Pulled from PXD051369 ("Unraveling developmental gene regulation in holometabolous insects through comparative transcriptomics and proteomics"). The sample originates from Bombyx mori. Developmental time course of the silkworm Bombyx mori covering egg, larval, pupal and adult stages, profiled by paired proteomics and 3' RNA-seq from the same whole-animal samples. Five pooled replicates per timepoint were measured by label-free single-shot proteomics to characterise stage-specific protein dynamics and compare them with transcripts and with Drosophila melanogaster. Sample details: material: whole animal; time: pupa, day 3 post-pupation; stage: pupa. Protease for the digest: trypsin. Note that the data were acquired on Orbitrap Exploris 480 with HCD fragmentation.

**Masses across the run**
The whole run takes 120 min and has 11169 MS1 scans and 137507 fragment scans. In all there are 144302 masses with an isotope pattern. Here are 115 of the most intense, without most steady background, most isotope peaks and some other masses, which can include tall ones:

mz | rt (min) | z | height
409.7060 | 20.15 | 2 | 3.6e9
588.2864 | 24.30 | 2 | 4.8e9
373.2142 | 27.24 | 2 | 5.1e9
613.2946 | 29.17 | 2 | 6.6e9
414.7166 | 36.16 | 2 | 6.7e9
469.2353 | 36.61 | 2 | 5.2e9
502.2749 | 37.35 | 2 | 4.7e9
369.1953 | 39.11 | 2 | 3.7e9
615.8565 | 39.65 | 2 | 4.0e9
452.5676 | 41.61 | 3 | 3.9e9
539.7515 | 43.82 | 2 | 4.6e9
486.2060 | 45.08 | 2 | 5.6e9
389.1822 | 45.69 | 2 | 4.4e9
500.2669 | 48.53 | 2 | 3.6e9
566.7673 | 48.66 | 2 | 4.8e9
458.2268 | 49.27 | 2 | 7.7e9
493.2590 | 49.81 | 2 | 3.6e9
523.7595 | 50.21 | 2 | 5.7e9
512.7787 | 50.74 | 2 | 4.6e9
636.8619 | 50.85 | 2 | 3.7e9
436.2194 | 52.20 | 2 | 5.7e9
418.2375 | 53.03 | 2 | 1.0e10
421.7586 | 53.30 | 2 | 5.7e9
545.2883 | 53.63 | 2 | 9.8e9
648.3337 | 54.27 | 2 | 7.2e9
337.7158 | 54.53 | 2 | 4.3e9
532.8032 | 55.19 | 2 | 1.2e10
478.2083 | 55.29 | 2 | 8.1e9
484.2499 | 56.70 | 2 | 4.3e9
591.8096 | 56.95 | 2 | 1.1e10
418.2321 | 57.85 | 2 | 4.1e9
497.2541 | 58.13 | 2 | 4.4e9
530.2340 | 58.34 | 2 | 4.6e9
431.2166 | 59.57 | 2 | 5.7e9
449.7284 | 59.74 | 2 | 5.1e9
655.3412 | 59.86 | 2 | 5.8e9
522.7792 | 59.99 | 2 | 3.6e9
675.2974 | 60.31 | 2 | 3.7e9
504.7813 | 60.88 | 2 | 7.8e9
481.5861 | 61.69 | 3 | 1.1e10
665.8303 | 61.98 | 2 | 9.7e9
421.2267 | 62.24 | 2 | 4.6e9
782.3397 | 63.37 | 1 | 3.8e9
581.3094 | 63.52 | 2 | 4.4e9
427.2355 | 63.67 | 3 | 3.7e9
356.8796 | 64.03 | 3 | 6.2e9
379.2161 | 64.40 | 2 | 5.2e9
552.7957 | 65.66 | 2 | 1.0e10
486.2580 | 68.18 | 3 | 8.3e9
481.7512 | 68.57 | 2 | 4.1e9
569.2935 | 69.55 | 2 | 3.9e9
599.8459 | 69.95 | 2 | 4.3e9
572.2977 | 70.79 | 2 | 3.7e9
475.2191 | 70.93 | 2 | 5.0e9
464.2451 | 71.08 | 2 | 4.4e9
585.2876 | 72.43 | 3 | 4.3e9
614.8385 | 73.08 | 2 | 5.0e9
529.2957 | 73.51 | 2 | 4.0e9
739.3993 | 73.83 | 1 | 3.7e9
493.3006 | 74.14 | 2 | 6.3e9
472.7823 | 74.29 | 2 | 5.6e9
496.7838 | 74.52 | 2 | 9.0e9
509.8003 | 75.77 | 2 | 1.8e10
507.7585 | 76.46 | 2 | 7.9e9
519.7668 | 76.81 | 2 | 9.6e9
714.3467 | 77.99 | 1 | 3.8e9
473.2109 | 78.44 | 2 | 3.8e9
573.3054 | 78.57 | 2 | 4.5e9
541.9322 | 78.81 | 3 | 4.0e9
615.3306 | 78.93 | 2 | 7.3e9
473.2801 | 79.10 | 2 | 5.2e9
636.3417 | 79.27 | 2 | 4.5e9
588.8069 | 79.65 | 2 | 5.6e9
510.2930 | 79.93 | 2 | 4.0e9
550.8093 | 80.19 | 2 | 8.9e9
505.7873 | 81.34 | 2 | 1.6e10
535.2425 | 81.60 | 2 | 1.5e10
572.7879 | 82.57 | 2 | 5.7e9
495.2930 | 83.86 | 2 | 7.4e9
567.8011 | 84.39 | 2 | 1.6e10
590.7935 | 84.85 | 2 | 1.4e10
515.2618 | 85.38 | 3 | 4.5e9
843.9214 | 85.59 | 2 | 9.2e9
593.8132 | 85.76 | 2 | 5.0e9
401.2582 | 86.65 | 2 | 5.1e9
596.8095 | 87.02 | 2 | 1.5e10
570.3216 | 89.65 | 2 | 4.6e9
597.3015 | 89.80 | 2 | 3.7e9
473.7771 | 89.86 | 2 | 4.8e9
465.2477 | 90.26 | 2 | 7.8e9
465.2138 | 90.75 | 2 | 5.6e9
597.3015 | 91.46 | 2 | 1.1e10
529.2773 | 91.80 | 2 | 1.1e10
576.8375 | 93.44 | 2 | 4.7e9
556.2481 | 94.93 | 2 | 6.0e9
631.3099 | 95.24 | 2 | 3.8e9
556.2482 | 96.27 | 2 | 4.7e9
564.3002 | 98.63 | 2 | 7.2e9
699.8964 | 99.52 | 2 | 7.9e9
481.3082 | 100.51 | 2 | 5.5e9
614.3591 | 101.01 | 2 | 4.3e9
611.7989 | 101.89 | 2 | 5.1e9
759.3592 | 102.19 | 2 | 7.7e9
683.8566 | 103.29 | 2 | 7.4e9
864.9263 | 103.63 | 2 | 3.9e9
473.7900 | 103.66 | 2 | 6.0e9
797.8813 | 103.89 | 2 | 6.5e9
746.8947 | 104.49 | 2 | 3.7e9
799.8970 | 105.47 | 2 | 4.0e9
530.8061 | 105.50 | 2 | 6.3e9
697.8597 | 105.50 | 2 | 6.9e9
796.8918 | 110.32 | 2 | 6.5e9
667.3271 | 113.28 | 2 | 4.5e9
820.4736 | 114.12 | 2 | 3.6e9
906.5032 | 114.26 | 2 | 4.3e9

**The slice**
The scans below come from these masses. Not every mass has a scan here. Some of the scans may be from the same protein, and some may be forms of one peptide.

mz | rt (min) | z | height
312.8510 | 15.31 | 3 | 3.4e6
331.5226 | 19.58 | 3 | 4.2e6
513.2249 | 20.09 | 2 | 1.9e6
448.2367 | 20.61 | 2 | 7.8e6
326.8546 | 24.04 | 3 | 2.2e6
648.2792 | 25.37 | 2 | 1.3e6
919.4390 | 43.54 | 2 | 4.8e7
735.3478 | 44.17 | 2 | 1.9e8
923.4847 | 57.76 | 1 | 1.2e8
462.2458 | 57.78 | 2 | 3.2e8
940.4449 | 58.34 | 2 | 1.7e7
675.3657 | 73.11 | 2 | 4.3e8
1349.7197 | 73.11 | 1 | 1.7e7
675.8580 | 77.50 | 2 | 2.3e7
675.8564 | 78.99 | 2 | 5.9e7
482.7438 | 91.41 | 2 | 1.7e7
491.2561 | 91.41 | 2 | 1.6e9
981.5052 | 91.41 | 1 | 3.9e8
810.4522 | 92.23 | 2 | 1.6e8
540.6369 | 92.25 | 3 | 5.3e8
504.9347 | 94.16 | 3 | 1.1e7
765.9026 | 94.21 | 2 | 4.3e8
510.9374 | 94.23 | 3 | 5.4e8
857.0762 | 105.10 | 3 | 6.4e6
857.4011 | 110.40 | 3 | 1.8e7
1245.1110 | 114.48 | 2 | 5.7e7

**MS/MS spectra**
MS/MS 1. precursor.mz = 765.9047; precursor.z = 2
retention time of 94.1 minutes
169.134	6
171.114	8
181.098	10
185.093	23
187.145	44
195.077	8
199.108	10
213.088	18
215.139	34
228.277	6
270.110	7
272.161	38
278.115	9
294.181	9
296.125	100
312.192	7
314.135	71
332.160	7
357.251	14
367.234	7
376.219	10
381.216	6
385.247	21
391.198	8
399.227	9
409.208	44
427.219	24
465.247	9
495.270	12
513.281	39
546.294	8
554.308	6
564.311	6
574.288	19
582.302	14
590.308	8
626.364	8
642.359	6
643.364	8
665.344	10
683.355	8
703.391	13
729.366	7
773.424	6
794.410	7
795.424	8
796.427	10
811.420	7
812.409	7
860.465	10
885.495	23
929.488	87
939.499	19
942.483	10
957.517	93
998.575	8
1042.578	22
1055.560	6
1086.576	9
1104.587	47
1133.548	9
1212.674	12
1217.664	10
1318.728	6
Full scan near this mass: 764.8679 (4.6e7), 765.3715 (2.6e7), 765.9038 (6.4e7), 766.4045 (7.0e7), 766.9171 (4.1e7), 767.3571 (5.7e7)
ID: DPTLFPSFIHTQK
How sure: high
Source protein: Catalase (CAT, Q68AP5)
Fragment annotation: {"376.219": "y3+", "513.281": "y4+", "626.364": "y5+", "773.424": "y6+", "860.465": "y7+", "957.517": "y8+", "1104.587": "y9+", "1217.664": "y10+", "1318.728": "y11+", "213.088": "b2+", "314.135": "b3+", "427.219": "b4+", "574.288": "b5+", "495.270": "y4-H2O+", "939.499": "y8-H2O+", "1086.576": "y9-H2O+", "195.077": "b2-H2O+", "296.125": "b3-H2O+", "409.208": "b4-H2O+", "185.093": "a2+", "399.227": "a4+", "546.294": "a5+", "171.114": "internal-PT-CO", "181.098": "internal-PT-H2O", "187.145": "internal-TL-CO", "199.108": "internal-PT", "215.139": "internal-TL", "294.181": "internal-PTL-H2O", "312.192": "internal-PTL", "332.160": "internal-FPS", "582.302": "internal-PSFIH", "683.355": "internal-PSFIHT"}

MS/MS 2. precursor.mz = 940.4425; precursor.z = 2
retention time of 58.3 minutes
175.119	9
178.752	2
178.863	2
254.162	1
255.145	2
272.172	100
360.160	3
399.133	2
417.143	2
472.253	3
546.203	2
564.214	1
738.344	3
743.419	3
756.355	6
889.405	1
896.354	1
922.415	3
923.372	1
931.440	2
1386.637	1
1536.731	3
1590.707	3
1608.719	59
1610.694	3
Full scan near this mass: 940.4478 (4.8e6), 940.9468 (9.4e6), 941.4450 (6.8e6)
ID: [Acetyl]-FSTVGGESGSADTVRDPR
How sure: low
Source protein: Catalase (CAT, Q68AP5), if the peptide is right
Fragment annotation: {"175.119": "y1+", "272.172": "y2+", "743.419": "y6+", "1608.719": "b16+", "254.162": "y2-H2O+", "255.145": "y2-NH3+", "1386.637": "y14-NH3+", "360.160": "b3-H2O+", "738.344": "b15-H2O++", "1590.707": "b16-H2O+", "931.440": "precursor-H2O++", "472.253": "internal-DTVR"}

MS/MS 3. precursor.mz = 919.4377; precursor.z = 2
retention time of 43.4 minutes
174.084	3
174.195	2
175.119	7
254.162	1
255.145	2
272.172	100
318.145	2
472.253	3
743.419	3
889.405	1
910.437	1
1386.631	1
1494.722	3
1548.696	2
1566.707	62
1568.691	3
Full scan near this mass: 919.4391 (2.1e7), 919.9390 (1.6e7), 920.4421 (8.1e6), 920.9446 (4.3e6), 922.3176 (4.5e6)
ID: FSTVGGESGSADTVRDPR
How sure: low
Source protein: Catalase (CAT, Q68AP5), if the peptide is right
Fragment annotation: {"175.119": "y1+", "272.172": "y2+", "743.419": "y6+", "1566.707": "b16+", "254.162": "y2-H2O+", "255.145": "y2-NH3+", "1386.631": "y14-NH3+", "318.145": "b3-H2O+", "1548.696": "b16-H2O+", "910.437": "precursor-H2O++", "472.253": "internal-DTVR"}

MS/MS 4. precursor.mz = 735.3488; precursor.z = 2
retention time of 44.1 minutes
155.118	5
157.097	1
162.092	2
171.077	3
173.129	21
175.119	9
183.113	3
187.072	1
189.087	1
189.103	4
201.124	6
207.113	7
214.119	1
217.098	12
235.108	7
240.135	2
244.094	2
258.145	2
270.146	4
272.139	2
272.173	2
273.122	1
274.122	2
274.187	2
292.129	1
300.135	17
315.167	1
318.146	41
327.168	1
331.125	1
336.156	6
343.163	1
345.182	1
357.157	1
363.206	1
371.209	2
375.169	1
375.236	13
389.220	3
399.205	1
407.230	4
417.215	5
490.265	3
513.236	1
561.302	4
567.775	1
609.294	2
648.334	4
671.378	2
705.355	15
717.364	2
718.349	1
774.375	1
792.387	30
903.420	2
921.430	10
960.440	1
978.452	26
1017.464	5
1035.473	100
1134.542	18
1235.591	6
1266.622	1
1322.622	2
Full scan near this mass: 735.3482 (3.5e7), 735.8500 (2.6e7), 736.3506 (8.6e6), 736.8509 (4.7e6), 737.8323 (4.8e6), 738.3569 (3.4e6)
ID: FSTVGGESGSADTVR
How sure: high
Source protein: Catalase (CAT, Q68AP5)
Fragment annotation: {"175.119": "y1+", "274.187": "y2+", "375.236": "y3+", "490.265": "y4+", "561.302": "y5+", "648.334": "y6+", "705.355": "y7+", "792.387": "y8+", "921.430": "y9+", "978.452": "y10+", "1035.473": "y11+", "1134.542": "y12+", "567.775": "y12++", "1235.591": "y13+", "1322.622": "y14+", "235.108": "b2+", "336.156": "b3+", "774.375": "y8-H2O+", "903.420": "y9-H2O+", "960.440": "y10-H2O+", "1017.464": "y11-H2O+", "609.294": "y13-H2O++", "217.098": "b2-H2O+", "318.146": "b3-H2O+", "417.215": "b4-H2O+", "207.113": "a2+", "157.097": "internal-VG", "171.077": "internal-ST-H2O", "173.129": "internal-TV-CO", "183.113": "internal-TV-H2O", "187.072": "internal-GE", "189.087": "internal-ST", "201.124": "internal-TV", "214.119": "internal-VGG", "240.135": "internal-TVG-H2O", "244.094": "internal-GGE", "258.145": "internal-TVG", "315.167": "internal-TVGG", "331.125": "internal-GGES", "343.163": "internal-VGGE"}

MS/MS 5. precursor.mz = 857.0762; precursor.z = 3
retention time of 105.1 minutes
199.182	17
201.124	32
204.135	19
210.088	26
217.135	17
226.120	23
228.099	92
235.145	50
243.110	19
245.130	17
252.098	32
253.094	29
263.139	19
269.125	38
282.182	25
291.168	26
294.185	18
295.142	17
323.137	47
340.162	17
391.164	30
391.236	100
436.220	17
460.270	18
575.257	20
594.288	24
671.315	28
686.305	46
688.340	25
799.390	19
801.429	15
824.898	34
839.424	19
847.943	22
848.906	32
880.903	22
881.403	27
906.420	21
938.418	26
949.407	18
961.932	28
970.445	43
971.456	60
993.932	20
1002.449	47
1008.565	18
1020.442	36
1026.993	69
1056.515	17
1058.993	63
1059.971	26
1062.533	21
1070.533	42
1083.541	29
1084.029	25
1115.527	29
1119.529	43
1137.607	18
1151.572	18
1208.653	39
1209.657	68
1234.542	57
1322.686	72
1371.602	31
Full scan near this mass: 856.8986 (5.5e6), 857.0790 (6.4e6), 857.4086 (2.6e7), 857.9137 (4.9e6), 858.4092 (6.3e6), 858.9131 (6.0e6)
ID: NGPALLQDVNFLDEM[Oxidation]SSFDRER
How sure: fairly high
Source protein: Catalase (CAT, Q68AP5)
Fragment annotation: {"460.270": "y3+", "880.903": "y14++", "938.418": "y15++", "1002.449": "y16++", "1058.993": "y17++", "1115.527": "y18++", "269.125": "b3+", "340.162": "b4+", "848.906": "y14-CH4SO++", "906.420": "y15-CH4SO++", "970.445": "y16-CH4SO++", "993.932": "y16-NH3++", "1026.993": "y17-CH4SO++", "252.098": "b3-NH3+", "323.137": "b4-NH3+", "436.220": "b5-NH3+", "881.403": "y14++ isotope"}

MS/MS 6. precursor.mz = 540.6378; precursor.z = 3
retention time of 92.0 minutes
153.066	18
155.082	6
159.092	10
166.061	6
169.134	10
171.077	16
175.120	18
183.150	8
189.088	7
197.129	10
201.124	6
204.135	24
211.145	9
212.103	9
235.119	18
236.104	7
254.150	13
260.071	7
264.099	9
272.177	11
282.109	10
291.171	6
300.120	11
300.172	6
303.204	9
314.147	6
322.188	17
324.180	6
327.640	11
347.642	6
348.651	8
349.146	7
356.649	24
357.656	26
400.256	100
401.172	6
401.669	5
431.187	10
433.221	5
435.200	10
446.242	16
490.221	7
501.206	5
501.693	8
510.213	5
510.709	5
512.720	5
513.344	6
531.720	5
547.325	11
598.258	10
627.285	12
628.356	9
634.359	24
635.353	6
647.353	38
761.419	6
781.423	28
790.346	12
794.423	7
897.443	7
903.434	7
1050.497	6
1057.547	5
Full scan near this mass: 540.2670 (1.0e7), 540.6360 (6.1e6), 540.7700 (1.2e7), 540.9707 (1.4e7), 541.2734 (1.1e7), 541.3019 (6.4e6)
ID: IWPHAEYPLIPVGK
How sure: fairly high
Source protein: Catalase (CAT, Q68AP5)
Fragment annotation: {"204.135": "y2+", "303.204": "y3+", "400.256": "y4+", "513.344": "y5+", "300.172": "b2+", "897.443": "b7+", "272.177": "a2+", "254.150": "internal-PVG", "435.200": "internal-PHAE", "159.092": "immonium W"}

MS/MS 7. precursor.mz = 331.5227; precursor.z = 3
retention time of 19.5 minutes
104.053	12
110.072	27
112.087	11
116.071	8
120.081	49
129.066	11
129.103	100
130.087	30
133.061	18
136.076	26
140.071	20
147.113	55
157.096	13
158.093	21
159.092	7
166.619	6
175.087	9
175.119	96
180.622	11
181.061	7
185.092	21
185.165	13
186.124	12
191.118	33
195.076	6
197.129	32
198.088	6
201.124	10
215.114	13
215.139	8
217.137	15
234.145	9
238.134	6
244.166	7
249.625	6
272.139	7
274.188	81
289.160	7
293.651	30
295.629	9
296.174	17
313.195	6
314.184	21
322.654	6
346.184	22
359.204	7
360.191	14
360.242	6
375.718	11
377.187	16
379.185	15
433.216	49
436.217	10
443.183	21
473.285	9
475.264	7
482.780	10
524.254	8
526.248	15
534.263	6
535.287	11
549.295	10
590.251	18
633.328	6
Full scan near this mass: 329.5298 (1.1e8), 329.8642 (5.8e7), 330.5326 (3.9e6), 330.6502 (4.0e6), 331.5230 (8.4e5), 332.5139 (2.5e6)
ID: [Carbamidomethyl]-VFESIGKR
How sure: very low
Source protein: Catalase (CAT, Q68AP5), if the peptide is right
Fragment annotation: {"175.119": "y1+", "360.242": "y3+", "180.622": "y3++", "157.096": "b1+", "433.216": "b3+", "633.328": "b5+", "158.093": "y1-NH3+", "129.103": "a1+", "112.087": "immonium R-NH3", "120.081": "immonium F"}

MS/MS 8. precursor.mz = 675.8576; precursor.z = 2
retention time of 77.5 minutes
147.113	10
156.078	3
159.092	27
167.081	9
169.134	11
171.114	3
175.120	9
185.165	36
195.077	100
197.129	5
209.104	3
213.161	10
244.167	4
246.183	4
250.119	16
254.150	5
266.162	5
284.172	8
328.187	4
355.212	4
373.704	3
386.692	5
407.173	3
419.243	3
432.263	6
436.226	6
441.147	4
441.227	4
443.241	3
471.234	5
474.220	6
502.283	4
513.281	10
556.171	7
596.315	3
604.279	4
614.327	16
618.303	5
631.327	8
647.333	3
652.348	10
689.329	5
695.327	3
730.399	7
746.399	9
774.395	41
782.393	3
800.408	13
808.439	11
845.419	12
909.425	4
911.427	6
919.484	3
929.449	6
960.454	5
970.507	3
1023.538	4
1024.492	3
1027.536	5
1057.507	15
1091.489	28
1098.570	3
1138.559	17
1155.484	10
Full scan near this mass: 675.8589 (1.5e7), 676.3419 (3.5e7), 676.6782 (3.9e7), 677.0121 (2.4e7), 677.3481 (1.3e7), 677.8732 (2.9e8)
ID: LVN[Deamidated]SQGVGYWVK
How sure: high
Source protein: Catalase (CAT, Q68AP5)
Fragment annotation: {"147.113": "y1+", "246.183": "y2+", "432.263": "y3+", "652.348": "y5+", "808.439": "y7+", "1023.538": "y9+", "1138.559": "y10+", "213.161": "b2+", "328.187": "b3+", "185.165": "a2+", "407.173": "internal-GYW", "159.092": "immonium W"}

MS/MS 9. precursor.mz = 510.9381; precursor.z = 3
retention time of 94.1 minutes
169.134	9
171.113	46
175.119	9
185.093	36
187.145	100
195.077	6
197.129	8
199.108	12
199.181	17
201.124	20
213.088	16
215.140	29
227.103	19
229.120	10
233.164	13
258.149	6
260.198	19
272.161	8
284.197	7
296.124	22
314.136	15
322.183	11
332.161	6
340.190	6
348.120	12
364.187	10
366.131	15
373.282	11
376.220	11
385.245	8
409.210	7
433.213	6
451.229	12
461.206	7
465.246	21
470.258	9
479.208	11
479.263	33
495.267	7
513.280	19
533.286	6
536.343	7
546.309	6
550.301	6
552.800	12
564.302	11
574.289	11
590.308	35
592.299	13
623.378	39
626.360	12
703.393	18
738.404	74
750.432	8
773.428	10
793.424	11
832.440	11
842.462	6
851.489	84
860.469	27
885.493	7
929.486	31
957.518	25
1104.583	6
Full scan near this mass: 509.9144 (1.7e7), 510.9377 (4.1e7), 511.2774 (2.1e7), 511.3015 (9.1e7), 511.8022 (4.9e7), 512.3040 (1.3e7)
Same neutral mass as scan 1, in a different charge state and at about the same time. The peaks in common include that scan's b5+, y3+, y4+, y5+, y6+, y7+, y8+ and y9+.
ID: DPTLFPSFIHTQK
How sure: high
Source protein: Catalase (CAT, Q68AP5)
Fragment annotation: {"376.220": "y3+", "513.280": "y4+", "626.360": "y5+", "773.428": "y6+", "860.469": "y7+", "957.518": "y8+", "479.263": "y8++", "1104.583": "y9+", "552.800": "y9++", "213.088": "b2+", "314.136": "b3+", "574.289": "b5+", "258.149": "y2-NH3+", "495.267": "y4-H2O+", "842.462": "y7-H2O+", "470.258": "y8-H2O++", "195.077": "b2-H2O+", "296.124": "b3-H2O+", "409.210": "b4-H2O+", "185.093": "a2+", "332.161": "internal-FPS"}

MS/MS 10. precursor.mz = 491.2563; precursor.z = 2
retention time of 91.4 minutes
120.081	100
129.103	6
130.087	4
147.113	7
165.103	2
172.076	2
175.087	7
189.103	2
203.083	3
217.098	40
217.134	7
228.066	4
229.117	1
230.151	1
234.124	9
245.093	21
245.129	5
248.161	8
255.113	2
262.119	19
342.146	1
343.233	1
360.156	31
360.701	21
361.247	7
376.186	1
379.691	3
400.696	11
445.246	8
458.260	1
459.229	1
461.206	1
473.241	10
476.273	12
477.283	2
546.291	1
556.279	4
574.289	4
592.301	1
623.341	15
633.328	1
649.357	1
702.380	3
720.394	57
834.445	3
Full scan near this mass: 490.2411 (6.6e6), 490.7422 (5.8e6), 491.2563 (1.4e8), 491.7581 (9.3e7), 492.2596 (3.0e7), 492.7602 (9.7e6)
ID: FNPFDLTK
How sure: high
Source protein: Catalase (CAT, Q68AP5)
Fragment annotation: {"147.113": "y1+", "248.161": "y2+", "361.247": "y3+", "476.273": "y4+", "623.341": "y5+", "720.394": "y6+", "360.701": "y6++", "834.445": "y7+", "262.119": "b2+", "129.103": "y1-H2O+", "130.087": "y1-NH3+", "230.151": "y2-H2O+", "343.233": "y3-H2O+", "458.260": "y4-H2O+", "702.380": "y6-H2O+", "245.093": "b2-NH3+", "342.146": "b3-NH3+", "234.124": "a2+", "217.134": "internal-PF-CO", "229.117": "internal-DL", "245.129": "internal-PF", "360.156": "internal-PFD", "376.186": "internal-FDL", "473.241": "internal-PFDL", "574.289": "internal-PFDLT", "120.081": "immonium F"}

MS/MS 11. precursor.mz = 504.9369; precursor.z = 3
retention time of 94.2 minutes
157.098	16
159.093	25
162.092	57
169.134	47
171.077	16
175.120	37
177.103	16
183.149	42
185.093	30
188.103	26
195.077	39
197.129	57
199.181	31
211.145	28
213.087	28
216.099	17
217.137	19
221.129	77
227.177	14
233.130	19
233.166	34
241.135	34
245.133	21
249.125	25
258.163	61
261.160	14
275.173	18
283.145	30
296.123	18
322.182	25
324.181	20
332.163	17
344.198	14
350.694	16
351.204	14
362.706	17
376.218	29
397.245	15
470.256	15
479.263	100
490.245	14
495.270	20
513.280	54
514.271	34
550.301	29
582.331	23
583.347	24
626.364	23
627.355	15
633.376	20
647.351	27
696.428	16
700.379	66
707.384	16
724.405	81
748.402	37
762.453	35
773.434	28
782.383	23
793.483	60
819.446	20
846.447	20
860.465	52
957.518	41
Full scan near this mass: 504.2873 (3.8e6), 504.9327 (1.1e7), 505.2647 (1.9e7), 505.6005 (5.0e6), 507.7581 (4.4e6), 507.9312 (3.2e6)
Against scan 9, this peptide measures about 18.00 Da lighter. The peaks in common include that scan's y3+, y4+, y5+, y6+, y7+, y8+ and y8++.
ID: D[Dehydrated]PTLFPSFIHTQK
How sure: low
Runners-up: DPT[Dehydrated]LFPSFIHTQK, very low
Same sequence; the site is what is uncertain.
Source protein: Catalase (CAT, Q68AP5)
Fragment annotation (top candidate): {"275.173": "y2+", "376.218": "y3+", "513.280": "y4+", "626.364": "y5+", "773.434": "y6+", "860.465": "y7+", "957.518": "y8+", "479.263": "y8++", "195.077": "b2+", "296.123": "b3+", "495.270": "y4-H2O+", "470.256": "y8-H2O++", "332.163": "internal-FPS"}

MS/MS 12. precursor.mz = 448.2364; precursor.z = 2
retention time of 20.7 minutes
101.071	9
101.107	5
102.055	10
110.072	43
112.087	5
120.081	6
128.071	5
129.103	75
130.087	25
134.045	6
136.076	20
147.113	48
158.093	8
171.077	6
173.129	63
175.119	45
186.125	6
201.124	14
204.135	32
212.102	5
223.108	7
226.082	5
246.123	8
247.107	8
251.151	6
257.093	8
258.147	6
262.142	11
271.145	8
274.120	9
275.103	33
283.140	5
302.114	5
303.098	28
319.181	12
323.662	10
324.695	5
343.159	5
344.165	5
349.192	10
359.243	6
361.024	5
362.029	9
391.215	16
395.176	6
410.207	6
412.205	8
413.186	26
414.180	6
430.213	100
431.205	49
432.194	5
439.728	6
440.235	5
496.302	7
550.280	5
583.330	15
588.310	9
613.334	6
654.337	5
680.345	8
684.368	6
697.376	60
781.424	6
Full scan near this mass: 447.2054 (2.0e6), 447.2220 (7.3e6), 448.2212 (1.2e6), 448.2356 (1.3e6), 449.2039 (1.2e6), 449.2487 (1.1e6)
ID: NPATHLKD
How sure: low
Source protein: Catalase (CAT, Q68AP5), if the peptide is right
Fragment annotation: {"134.045": "y1+", "262.142": "y2+", "613.334": "y5+", "684.368": "y6+", "781.424": "y7+", "391.215": "y7++", "212.102": "b2+", "283.140": "b3+", "439.728": "precursor-NH3++", "101.107": "immonium K", "110.072": "immonium H"}

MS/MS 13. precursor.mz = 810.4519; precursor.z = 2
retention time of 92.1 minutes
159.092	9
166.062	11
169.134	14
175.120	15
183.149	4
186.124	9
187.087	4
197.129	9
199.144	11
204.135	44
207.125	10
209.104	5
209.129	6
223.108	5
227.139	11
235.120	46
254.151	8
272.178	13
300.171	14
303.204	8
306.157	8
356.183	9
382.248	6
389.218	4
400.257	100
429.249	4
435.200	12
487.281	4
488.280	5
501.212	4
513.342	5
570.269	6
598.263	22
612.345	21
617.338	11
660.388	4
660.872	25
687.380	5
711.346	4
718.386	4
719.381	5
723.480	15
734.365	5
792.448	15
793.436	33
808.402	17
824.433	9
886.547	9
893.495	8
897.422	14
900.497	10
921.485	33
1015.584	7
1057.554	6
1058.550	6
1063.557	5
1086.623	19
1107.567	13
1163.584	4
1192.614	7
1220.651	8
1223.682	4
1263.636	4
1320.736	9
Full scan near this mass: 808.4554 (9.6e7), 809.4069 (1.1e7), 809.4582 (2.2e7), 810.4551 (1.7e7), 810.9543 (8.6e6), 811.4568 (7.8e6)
Same neutral mass as scan 6, at another charge and at about the same time. Shared peaks include that scan's b2+, b7+, y2+, y3+, y4+ and y5+.
ID: IWPHAEYPLIPVGK
How sure: high
Source protein: Catalase (CAT, Q68AP5)
Fragment annotation: {"204.135": "y2+", "303.204": "y3+", "400.257": "y4+", "513.342": "y5+", "723.480": "y7+", "886.547": "y8+", "1015.584": "y9+", "1086.623": "y10+", "1223.682": "y11+", "612.345": "y11++", "1320.736": "y12+", "660.872": "y12++", "300.171": "b2+", "734.365": "b6+", "897.422": "b7+", "1107.567": "b9+", "1220.651": "b10+", "186.124": "y2-H2O+", "382.248": "y4-H2O+", "272.178": "a2+", "169.134": "internal-PV-CO", "197.129": "internal-PV", "207.125": "internal-PH-CO", "209.104": "internal-HA", "235.120": "internal-PH", "254.151": "internal-PVG", "306.157": "internal-PHA", "435.200": "internal-PHAE", "501.212": "internal-HAEY", "598.263": "internal-PHAEY", "159.092": "immonium W"}

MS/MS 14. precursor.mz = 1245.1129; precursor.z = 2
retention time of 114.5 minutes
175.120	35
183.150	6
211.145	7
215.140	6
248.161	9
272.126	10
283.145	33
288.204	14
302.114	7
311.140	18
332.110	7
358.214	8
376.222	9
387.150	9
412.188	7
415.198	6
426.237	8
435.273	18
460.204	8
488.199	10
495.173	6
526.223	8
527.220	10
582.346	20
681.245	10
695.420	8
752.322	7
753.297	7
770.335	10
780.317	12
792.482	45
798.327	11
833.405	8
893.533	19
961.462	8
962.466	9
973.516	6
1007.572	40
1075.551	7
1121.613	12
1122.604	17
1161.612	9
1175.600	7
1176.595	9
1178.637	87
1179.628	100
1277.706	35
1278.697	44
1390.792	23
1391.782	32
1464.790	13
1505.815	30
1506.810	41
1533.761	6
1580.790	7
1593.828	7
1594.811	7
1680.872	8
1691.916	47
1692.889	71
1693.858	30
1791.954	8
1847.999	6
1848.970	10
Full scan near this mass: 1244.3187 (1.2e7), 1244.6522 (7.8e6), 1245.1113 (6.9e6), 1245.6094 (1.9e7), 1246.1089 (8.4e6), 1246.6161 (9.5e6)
ID: FYTDDGVWDLVGNNTPIFFIR
How sure: high
Source protein: Catalase (CAT, Q68AP5)
Fragment annotation: {"175.120": "y1+", "288.204": "y2+", "435.273": "y3+", "582.346": "y4+", "695.420": "y5+", "792.482": "y6+", "893.533": "y7+", "1007.572": "y8+", "1121.613": "y9+", "1178.637": "y10+", "1277.706": "y11+", "1390.792": "y12+", "1505.815": "y13+", "1691.916": "y14+", "1847.999": "y16+", "311.140": "b2+", "412.188": "b3+", "527.220": "b4+", "798.327": "b7+", "1161.612": "y10-NH3+", "681.245": "b6-H2O+", "780.317": "b7-H2O+", "283.145": "a2+", "770.335": "a7+", "183.150": "internal-PI-CO", "211.145": "internal-PI", "272.126": "internal-DGV", "302.114": "internal-WD", "332.110": "internal-TDD", "358.214": "internal-PIF", "387.150": "internal-DDGV", "415.198": "internal-WDL", "426.237": "internal-NTPI", "495.173": "internal-YTDD", "1506.810": "y13+ isotope"}

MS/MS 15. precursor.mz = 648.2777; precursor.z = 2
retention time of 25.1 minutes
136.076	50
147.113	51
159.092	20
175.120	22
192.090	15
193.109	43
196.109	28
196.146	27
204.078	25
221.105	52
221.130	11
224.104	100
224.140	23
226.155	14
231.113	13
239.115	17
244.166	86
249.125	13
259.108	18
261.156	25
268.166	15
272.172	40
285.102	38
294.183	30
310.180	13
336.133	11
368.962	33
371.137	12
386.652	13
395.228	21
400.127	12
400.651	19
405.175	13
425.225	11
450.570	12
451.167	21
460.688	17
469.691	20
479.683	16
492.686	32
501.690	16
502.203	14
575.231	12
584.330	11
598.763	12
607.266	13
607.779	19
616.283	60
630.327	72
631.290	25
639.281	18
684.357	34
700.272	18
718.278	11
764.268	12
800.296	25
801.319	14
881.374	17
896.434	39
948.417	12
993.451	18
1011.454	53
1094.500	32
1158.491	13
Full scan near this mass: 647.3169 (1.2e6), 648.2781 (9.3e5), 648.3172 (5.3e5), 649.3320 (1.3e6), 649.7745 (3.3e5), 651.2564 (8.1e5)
ID: HM[Oxidation]N[Deamidated]GYGSHTFK
How sure: high
Source protein: Catalase (CAT, Q68AP5)
Fragment annotation: {"147.113": "y1+", "294.183": "y2+", "395.228": "y3+", "896.434": "y8+", "1011.454": "y9+", "1158.491": "y10+", "285.102": "b2+", "400.127": "b3+", "764.268": "b7+", "451.167": "b8++", "501.690": "b9++", "575.231": "b10++", "993.451": "y9-H2O+", "221.105": "b2-CH4SO+", "336.133": "b3-CH4SO+", "700.272": "b7-CH4SO+", "492.686": "b9-H2O++", "616.283": "precursor-CH4SO++", "639.281": "precursor-H2O++", "136.076": "immonium Y"}

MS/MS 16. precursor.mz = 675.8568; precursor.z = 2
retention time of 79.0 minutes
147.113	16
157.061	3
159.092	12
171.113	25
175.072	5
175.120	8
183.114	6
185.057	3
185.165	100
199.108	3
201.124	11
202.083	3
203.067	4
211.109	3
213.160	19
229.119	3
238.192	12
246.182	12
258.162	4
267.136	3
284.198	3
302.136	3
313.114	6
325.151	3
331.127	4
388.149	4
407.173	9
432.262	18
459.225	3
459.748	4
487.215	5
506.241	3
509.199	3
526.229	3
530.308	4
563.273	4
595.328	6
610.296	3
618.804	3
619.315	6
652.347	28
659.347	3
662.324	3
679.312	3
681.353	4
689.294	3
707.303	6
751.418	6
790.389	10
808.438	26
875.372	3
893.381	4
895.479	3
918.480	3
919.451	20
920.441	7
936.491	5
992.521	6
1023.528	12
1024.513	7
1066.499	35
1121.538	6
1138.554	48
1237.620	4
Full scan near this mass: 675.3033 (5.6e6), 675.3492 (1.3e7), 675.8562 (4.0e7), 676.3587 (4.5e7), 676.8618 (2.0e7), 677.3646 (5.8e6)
Same precursor as scan 8. Shared peaks include that scan's b2+, y1+, y2+, y3+, y5+, y7+, y9+ and y10+.
ID: LVN[Deamidated]SQGVGYWVK
How sure: fairly high
Source protein: Catalase (CAT, Q68AP5)
Fragment annotation: {"147.113": "y1+", "246.182": "y2+", "432.262": "y3+", "595.328": "y4+", "652.347": "y5+", "751.418": "y6+", "808.438": "y7+", "936.491": "y8+", "1023.528": "y9+", "1138.554": "y10+", "1237.620": "y11+", "619.315": "y11++", "213.160": "b2+", "919.451": "b9+", "1121.538": "y10-NH3+", "681.353": "b7-H2O+", "185.165": "a2+", "175.072": "internal-N[Deamidated]S-CO", "185.057": "internal-N[Deamidated]S-H2O", "203.067": "internal-N[Deamidated]S", "302.136": "internal-VN[Deamidated]S", "313.114": "internal-N[Deamidated]SQ-H2O", "331.127": "internal-N[Deamidated]SQ", "388.149": "internal-N[Deamidated]SQG", "407.173": "internal-GYW", "506.241": "internal-VGYW", "159.092": "immonium W"}

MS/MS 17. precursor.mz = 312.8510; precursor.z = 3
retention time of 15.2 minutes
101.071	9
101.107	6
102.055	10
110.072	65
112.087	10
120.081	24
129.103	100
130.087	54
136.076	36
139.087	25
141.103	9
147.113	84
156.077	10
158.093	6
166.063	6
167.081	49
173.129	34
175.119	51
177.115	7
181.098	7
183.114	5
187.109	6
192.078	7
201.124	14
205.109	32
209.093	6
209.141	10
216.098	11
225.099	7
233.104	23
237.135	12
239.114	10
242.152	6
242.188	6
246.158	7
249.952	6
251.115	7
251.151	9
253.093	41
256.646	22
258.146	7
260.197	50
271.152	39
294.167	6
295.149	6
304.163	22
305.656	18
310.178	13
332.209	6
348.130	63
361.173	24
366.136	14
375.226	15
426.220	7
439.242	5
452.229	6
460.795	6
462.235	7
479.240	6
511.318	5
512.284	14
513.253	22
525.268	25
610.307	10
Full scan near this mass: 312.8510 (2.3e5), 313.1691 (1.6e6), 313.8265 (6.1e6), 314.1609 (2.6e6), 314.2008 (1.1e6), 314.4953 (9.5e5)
ID: RNPATHLK
How sure: fairly high
Source protein: Catalase (CAT, Q68AP5)
Fragment annotation: {"147.113": "y1+", "260.197": "y2+", "271.152": "b2+", "439.242": "b4+", "129.103": "y1-H2O+", "130.087": "y1-NH3+", "242.188": "y2-H2O+", "101.107": "immonium K", "110.072": "immonium H", "112.087": "immonium R-NH3"}

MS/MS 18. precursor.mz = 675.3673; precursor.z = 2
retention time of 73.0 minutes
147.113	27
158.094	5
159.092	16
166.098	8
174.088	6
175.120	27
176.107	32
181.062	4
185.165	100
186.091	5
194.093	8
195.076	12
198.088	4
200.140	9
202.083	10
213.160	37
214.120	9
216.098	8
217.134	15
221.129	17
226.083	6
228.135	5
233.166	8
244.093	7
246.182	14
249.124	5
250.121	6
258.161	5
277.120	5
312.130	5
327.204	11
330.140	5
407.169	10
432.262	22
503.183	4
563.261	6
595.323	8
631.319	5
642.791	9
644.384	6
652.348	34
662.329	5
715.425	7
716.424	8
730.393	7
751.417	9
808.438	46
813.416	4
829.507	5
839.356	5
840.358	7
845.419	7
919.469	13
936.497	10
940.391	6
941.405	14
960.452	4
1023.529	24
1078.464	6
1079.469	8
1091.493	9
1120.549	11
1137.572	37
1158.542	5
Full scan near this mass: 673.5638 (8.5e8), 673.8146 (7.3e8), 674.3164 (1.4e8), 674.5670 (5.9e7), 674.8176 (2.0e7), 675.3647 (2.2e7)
Compared with scan 16, the neutral mass is about 0.98 Da lighter. Shared peaks include scan 16's y2+, y3+, y4+, y5+, y6+, y7+, y8+ and y9+. Shifted by that mass: that scan's y10+ to 1137.572.
ID: LVNSQGVGYWVK
How sure: high
Source protein: Catalase (CAT, Q68AP5)
Fragment annotation: {"147.113": "y1+", "246.182": "y2+", "432.262": "y3+", "595.323": "y4+", "652.348": "y5+", "751.417": "y6+", "808.438": "y7+", "936.497": "y8+", "1023.529": "y9+", "1137.572": "y10+", "213.160": "b2+", "327.204": "b3+", "919.469": "y8-NH3+", "1120.549": "y10-NH3+", "185.165": "a2+", "174.088": "internal-NS-CO", "198.088": "internal-SQ-H2O", "202.083": "internal-NS", "214.120": "internal-VN", "216.098": "internal-SQ", "312.130": "internal-NSQ-H2O", "330.140": "internal-NSQ", "159.092": "immonium W"}

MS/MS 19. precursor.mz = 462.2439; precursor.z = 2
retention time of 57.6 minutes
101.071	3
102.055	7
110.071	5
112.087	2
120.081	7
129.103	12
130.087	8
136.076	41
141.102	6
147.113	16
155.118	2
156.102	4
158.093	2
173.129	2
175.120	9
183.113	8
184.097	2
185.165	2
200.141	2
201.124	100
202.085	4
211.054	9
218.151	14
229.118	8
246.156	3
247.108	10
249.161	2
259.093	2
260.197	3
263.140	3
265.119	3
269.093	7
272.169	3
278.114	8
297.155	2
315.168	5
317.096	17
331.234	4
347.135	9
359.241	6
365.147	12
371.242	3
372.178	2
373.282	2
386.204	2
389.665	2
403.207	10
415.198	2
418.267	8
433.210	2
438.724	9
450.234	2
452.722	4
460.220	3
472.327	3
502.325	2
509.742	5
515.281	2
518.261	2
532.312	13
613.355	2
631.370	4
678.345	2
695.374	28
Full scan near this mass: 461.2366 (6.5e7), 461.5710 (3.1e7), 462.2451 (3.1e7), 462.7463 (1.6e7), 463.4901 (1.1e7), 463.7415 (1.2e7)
ID: DLYNSIAK
How sure: fairly high
Source protein: Catalase (CAT, Q68AP5)
Fragment annotation: {"147.113": "y1+", "218.151": "y2+", "331.234": "y3+", "418.267": "y4+", "532.312": "y5+", "695.374": "y6+", "229.118": "b2+", "129.103": "y1-H2O+", "130.087": "y1-NH3+", "200.141": "y2-H2O+", "515.281": "y5-NH3+", "678.345": "y6-NH3+", "201.124": "a2+", "202.085": "internal-NS", "278.114": "internal-YN", "297.155": "internal-NSI-H2O", "315.168": "internal-NSI", "347.135": "internal-YNS-H2O", "365.147": "internal-YNS", "386.204": "internal-NSIA", "136.076": "immonium Y"}

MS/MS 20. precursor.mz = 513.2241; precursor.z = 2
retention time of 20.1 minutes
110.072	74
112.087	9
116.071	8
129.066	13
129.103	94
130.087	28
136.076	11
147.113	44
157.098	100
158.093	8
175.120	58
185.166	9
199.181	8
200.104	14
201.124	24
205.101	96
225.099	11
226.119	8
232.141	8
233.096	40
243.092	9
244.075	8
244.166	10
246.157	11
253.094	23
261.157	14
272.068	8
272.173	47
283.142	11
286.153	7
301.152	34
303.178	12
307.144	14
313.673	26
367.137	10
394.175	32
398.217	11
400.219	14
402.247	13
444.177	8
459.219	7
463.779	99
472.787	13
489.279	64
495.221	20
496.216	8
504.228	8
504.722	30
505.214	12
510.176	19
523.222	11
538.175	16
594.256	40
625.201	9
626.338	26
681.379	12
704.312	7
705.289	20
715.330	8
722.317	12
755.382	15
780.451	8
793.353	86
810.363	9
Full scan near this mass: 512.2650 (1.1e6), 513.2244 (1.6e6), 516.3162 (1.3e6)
ID: TMAQAESC[Carbamidomethyl]K
How sure: high
Source protein: Catalase (CAT, Q68AP5)
Fragment annotation: {"147.113": "y1+", "307.144": "y2+", "394.175": "y3+", "523.222": "y4+", "594.256": "y5+", "722.317": "y6+", "793.353": "y7+", "233.096": "b2+", "129.103": "y1-H2O+", "130.087": "y1-NH3+", "505.214": "y4-H2O+", "704.312": "y6-H2O+", "705.289": "y6-NH3+", "205.101": "a2+"}

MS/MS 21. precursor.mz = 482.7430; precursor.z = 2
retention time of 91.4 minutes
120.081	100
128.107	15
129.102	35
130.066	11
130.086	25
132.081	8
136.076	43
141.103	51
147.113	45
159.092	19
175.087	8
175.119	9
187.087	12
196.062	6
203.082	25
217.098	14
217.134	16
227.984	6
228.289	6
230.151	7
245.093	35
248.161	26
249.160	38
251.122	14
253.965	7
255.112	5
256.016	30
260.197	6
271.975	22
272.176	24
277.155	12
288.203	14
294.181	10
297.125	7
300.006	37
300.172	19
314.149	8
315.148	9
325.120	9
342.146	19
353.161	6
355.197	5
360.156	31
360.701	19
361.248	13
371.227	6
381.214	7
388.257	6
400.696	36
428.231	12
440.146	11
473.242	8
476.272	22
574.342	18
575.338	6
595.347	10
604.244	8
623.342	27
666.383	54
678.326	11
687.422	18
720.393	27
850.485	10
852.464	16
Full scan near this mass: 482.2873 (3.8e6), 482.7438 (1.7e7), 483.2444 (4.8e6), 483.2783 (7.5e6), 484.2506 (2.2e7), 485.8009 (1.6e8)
Compared with scan 10, the neutral mass is about 17.03 Da lighter. The peaks in common include that scan's y1+, y2+, y3+, y4+, y5+, y6+ and y6++. Shifted by that mass: scan 10's b2+ to 245.093.
ID: FN[Ammonia-loss]PFDLTK
How sure: medium
Source protein: Catalase (CAT, Q68AP5), if the peptide is right
Fragment annotation: {"147.113": "y1+", "248.161": "y2+", "361.248": "y3+", "476.272": "y4+", "623.342": "y5+", "720.393": "y6+", "360.701": "y6++", "245.093": "b2+", "342.146": "b3+", "604.244": "b5+", "129.102": "y1-H2O+", "130.086": "y1-NH3+", "230.151": "y2-H2O+", "400.696": "y7-NH3++", "325.120": "b3-NH3+", "217.098": "a2+", "314.149": "a3+", "360.156": "internal-PFD", "473.242": "internal-PFDL", "120.081": "immonium F"}

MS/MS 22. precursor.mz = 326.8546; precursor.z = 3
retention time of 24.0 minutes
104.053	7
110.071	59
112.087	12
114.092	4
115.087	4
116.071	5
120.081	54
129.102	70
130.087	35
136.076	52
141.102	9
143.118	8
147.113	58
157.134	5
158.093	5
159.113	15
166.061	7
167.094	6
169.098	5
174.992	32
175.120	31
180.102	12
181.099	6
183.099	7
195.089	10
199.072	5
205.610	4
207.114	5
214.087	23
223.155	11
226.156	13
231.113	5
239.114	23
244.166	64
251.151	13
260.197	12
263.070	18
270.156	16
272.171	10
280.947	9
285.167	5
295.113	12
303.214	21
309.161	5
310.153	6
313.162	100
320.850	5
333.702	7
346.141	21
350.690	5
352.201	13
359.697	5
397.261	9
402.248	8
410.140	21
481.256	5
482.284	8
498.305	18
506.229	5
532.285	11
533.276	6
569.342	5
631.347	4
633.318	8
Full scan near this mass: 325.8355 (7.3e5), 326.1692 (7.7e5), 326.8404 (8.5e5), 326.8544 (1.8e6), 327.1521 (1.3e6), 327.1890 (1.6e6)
Compared with scan 17, the neutral mass is about 42.01 Da heavier. Shared peaks include scan 17's y1+ and y2+. Shifted by that mass: scan 17's b2+ to 313.162, b4+ to 481.256.
ID: [Acetyl]-RNPATHLK
How sure: medium
Source protein: Catalase (CAT, Q68AP5), if the peptide is right
Fragment annotation: {"147.113": "y1+", "260.197": "y2+", "498.305": "y4+", "569.342": "y5+", "333.702": "y6++", "313.162": "b2+", "205.610": "b3++", "481.256": "b4+", "129.102": "y1-H2O+", "130.087": "y1-NH3+", "285.167": "a2+", "320.850": "precursor-H2O+++", "310.153": "internal-ATH", "352.201": "internal-THL", "110.071": "immonium H", "112.087": "immonium R-NH3"}

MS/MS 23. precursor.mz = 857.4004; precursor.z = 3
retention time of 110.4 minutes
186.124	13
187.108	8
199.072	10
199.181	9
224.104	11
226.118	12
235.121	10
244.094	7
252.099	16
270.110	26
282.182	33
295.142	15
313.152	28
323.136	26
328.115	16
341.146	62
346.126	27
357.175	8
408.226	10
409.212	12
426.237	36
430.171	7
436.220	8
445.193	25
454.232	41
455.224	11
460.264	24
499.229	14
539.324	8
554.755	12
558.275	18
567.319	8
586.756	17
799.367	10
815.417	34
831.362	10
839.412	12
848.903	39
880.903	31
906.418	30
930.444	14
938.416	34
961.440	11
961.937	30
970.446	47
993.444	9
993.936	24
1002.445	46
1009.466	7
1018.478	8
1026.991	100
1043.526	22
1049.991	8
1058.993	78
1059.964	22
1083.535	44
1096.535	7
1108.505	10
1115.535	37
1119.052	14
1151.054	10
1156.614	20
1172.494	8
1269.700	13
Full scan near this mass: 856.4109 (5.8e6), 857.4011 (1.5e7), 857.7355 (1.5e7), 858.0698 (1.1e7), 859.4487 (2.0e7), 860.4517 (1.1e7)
Relative to scan 5, this peptide measures about 0.97 Da heavier. The peaks in common include scan 5's y3+, y14++, y15++, y16++, y17++ and y18++.
ID: N[Deamidated]GPALLQDVNFLDEM[Oxidation]SSFDRER
How sure: fairly high
Source protein: Catalase (CAT, Q68AP5)
Fragment annotation: {"460.264": "y3+", "586.756": "y9++", "831.362": "y13++", "880.903": "y14++", "938.416": "y15++", "1002.445": "y16++", "1058.993": "y17++", "1115.535": "y18++", "1151.054": "y19++", "270.110": "b3+", "341.146": "b4+", "454.232": "b5+", "567.319": "b6+", "1108.505": "y9-CH4SO+", "554.755": "y9-CH4SO++", "799.367": "y13-CH4SO++", "848.903": "y14-CH4SO++", "906.418": "y15-CH4SO++", "970.446": "y16-CH4SO++", "993.444": "y16-H2O++", "993.936": "y16-NH3++", "1026.991": "y17-CH4SO++", "1049.991": "y17-H2O++", "1083.535": "y18-CH4SO++", "1119.052": "y19-CH4SO++", "252.099": "b3-H2O+", "323.136": "b4-H2O+", "436.220": "b5-H2O+", "313.152": "a4+", "426.237": "a5+", "539.324": "a6+", "226.118": "internal-GPA", "282.182": "internal-PAL"}

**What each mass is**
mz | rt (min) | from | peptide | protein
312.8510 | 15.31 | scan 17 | RNPATHLK | CAT
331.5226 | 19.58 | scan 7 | [Carbamidomethyl]-VFESIGKR (only a guess) | CAT, if the peptide is right
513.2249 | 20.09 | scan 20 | TMAQAESC[Carbamidomethyl]K | CAT
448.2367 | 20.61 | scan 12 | NPATHLKD (uncertain) | CAT, if the peptide is right
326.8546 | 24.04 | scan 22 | [Acetyl]-RNPATHLK (uncertain) | CAT, if the peptide is right
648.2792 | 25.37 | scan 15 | HM[Oxidation]N[Deamidated]GYGSHTFK | CAT
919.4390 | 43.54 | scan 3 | FSTVGGESGSADTVRDPR (uncertain) | CAT, if the peptide is right
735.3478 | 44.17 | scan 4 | FSTVGGESGSADTVR | CAT
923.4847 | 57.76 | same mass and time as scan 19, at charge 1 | DLYNSIAK | CAT
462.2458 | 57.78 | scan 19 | DLYNSIAK | CAT
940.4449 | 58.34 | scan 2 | [Acetyl]-FSTVGGESGSADTVRDPR (only a guess) | CAT, if the peptide is right
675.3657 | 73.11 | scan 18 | LVNSQGVGYWVK | CAT
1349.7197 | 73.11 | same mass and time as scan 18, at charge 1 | LVNSQGVGYWVK | CAT
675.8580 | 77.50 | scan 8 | LVN[Deamidated]SQGVGYWVK | CAT
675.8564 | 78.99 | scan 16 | LVN[Deamidated]SQGVGYWVK | CAT
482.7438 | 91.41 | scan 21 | FN[Ammonia-loss]PFDLTK (uncertain) | CAT, if the peptide is right
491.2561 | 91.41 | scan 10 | FNPFDLTK | CAT
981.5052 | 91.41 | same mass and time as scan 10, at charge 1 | FNPFDLTK | CAT
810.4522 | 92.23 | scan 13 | IWPHAEYPLIPVGK | CAT
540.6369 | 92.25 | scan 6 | IWPHAEYPLIPVGK | CAT
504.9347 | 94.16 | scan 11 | D[Dehydrated]PTLFPSFIHTQK (site uncertain) | CAT
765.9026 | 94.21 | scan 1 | DPTLFPSFIHTQK | CAT
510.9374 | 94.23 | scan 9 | DPTLFPSFIHTQK | CAT
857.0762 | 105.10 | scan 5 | NGPALLQDVNFLDEM[Oxidation]SSFDRER | CAT
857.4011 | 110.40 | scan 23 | N[Deamidated]GPALLQDVNFLDEM[Oxidation]SSFDRER | CAT
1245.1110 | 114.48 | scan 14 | FYTDDGVWDLVGNNTPIFFIR | CAT

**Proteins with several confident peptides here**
- Scans 1, 4, 5, 6, 8, 9, 10, 11, 13, 14, 15, 16, 17, 18, 19, 20 and 23: 11 peptides of Catalase (CAT, Q68AP5). These scans cover residues 45-66, 111-125, 134-175, 209-231, 262-269 and 283-313 of its 507 residues. Scans 2, 3, 7, 12, 21 and 22 may belong here too.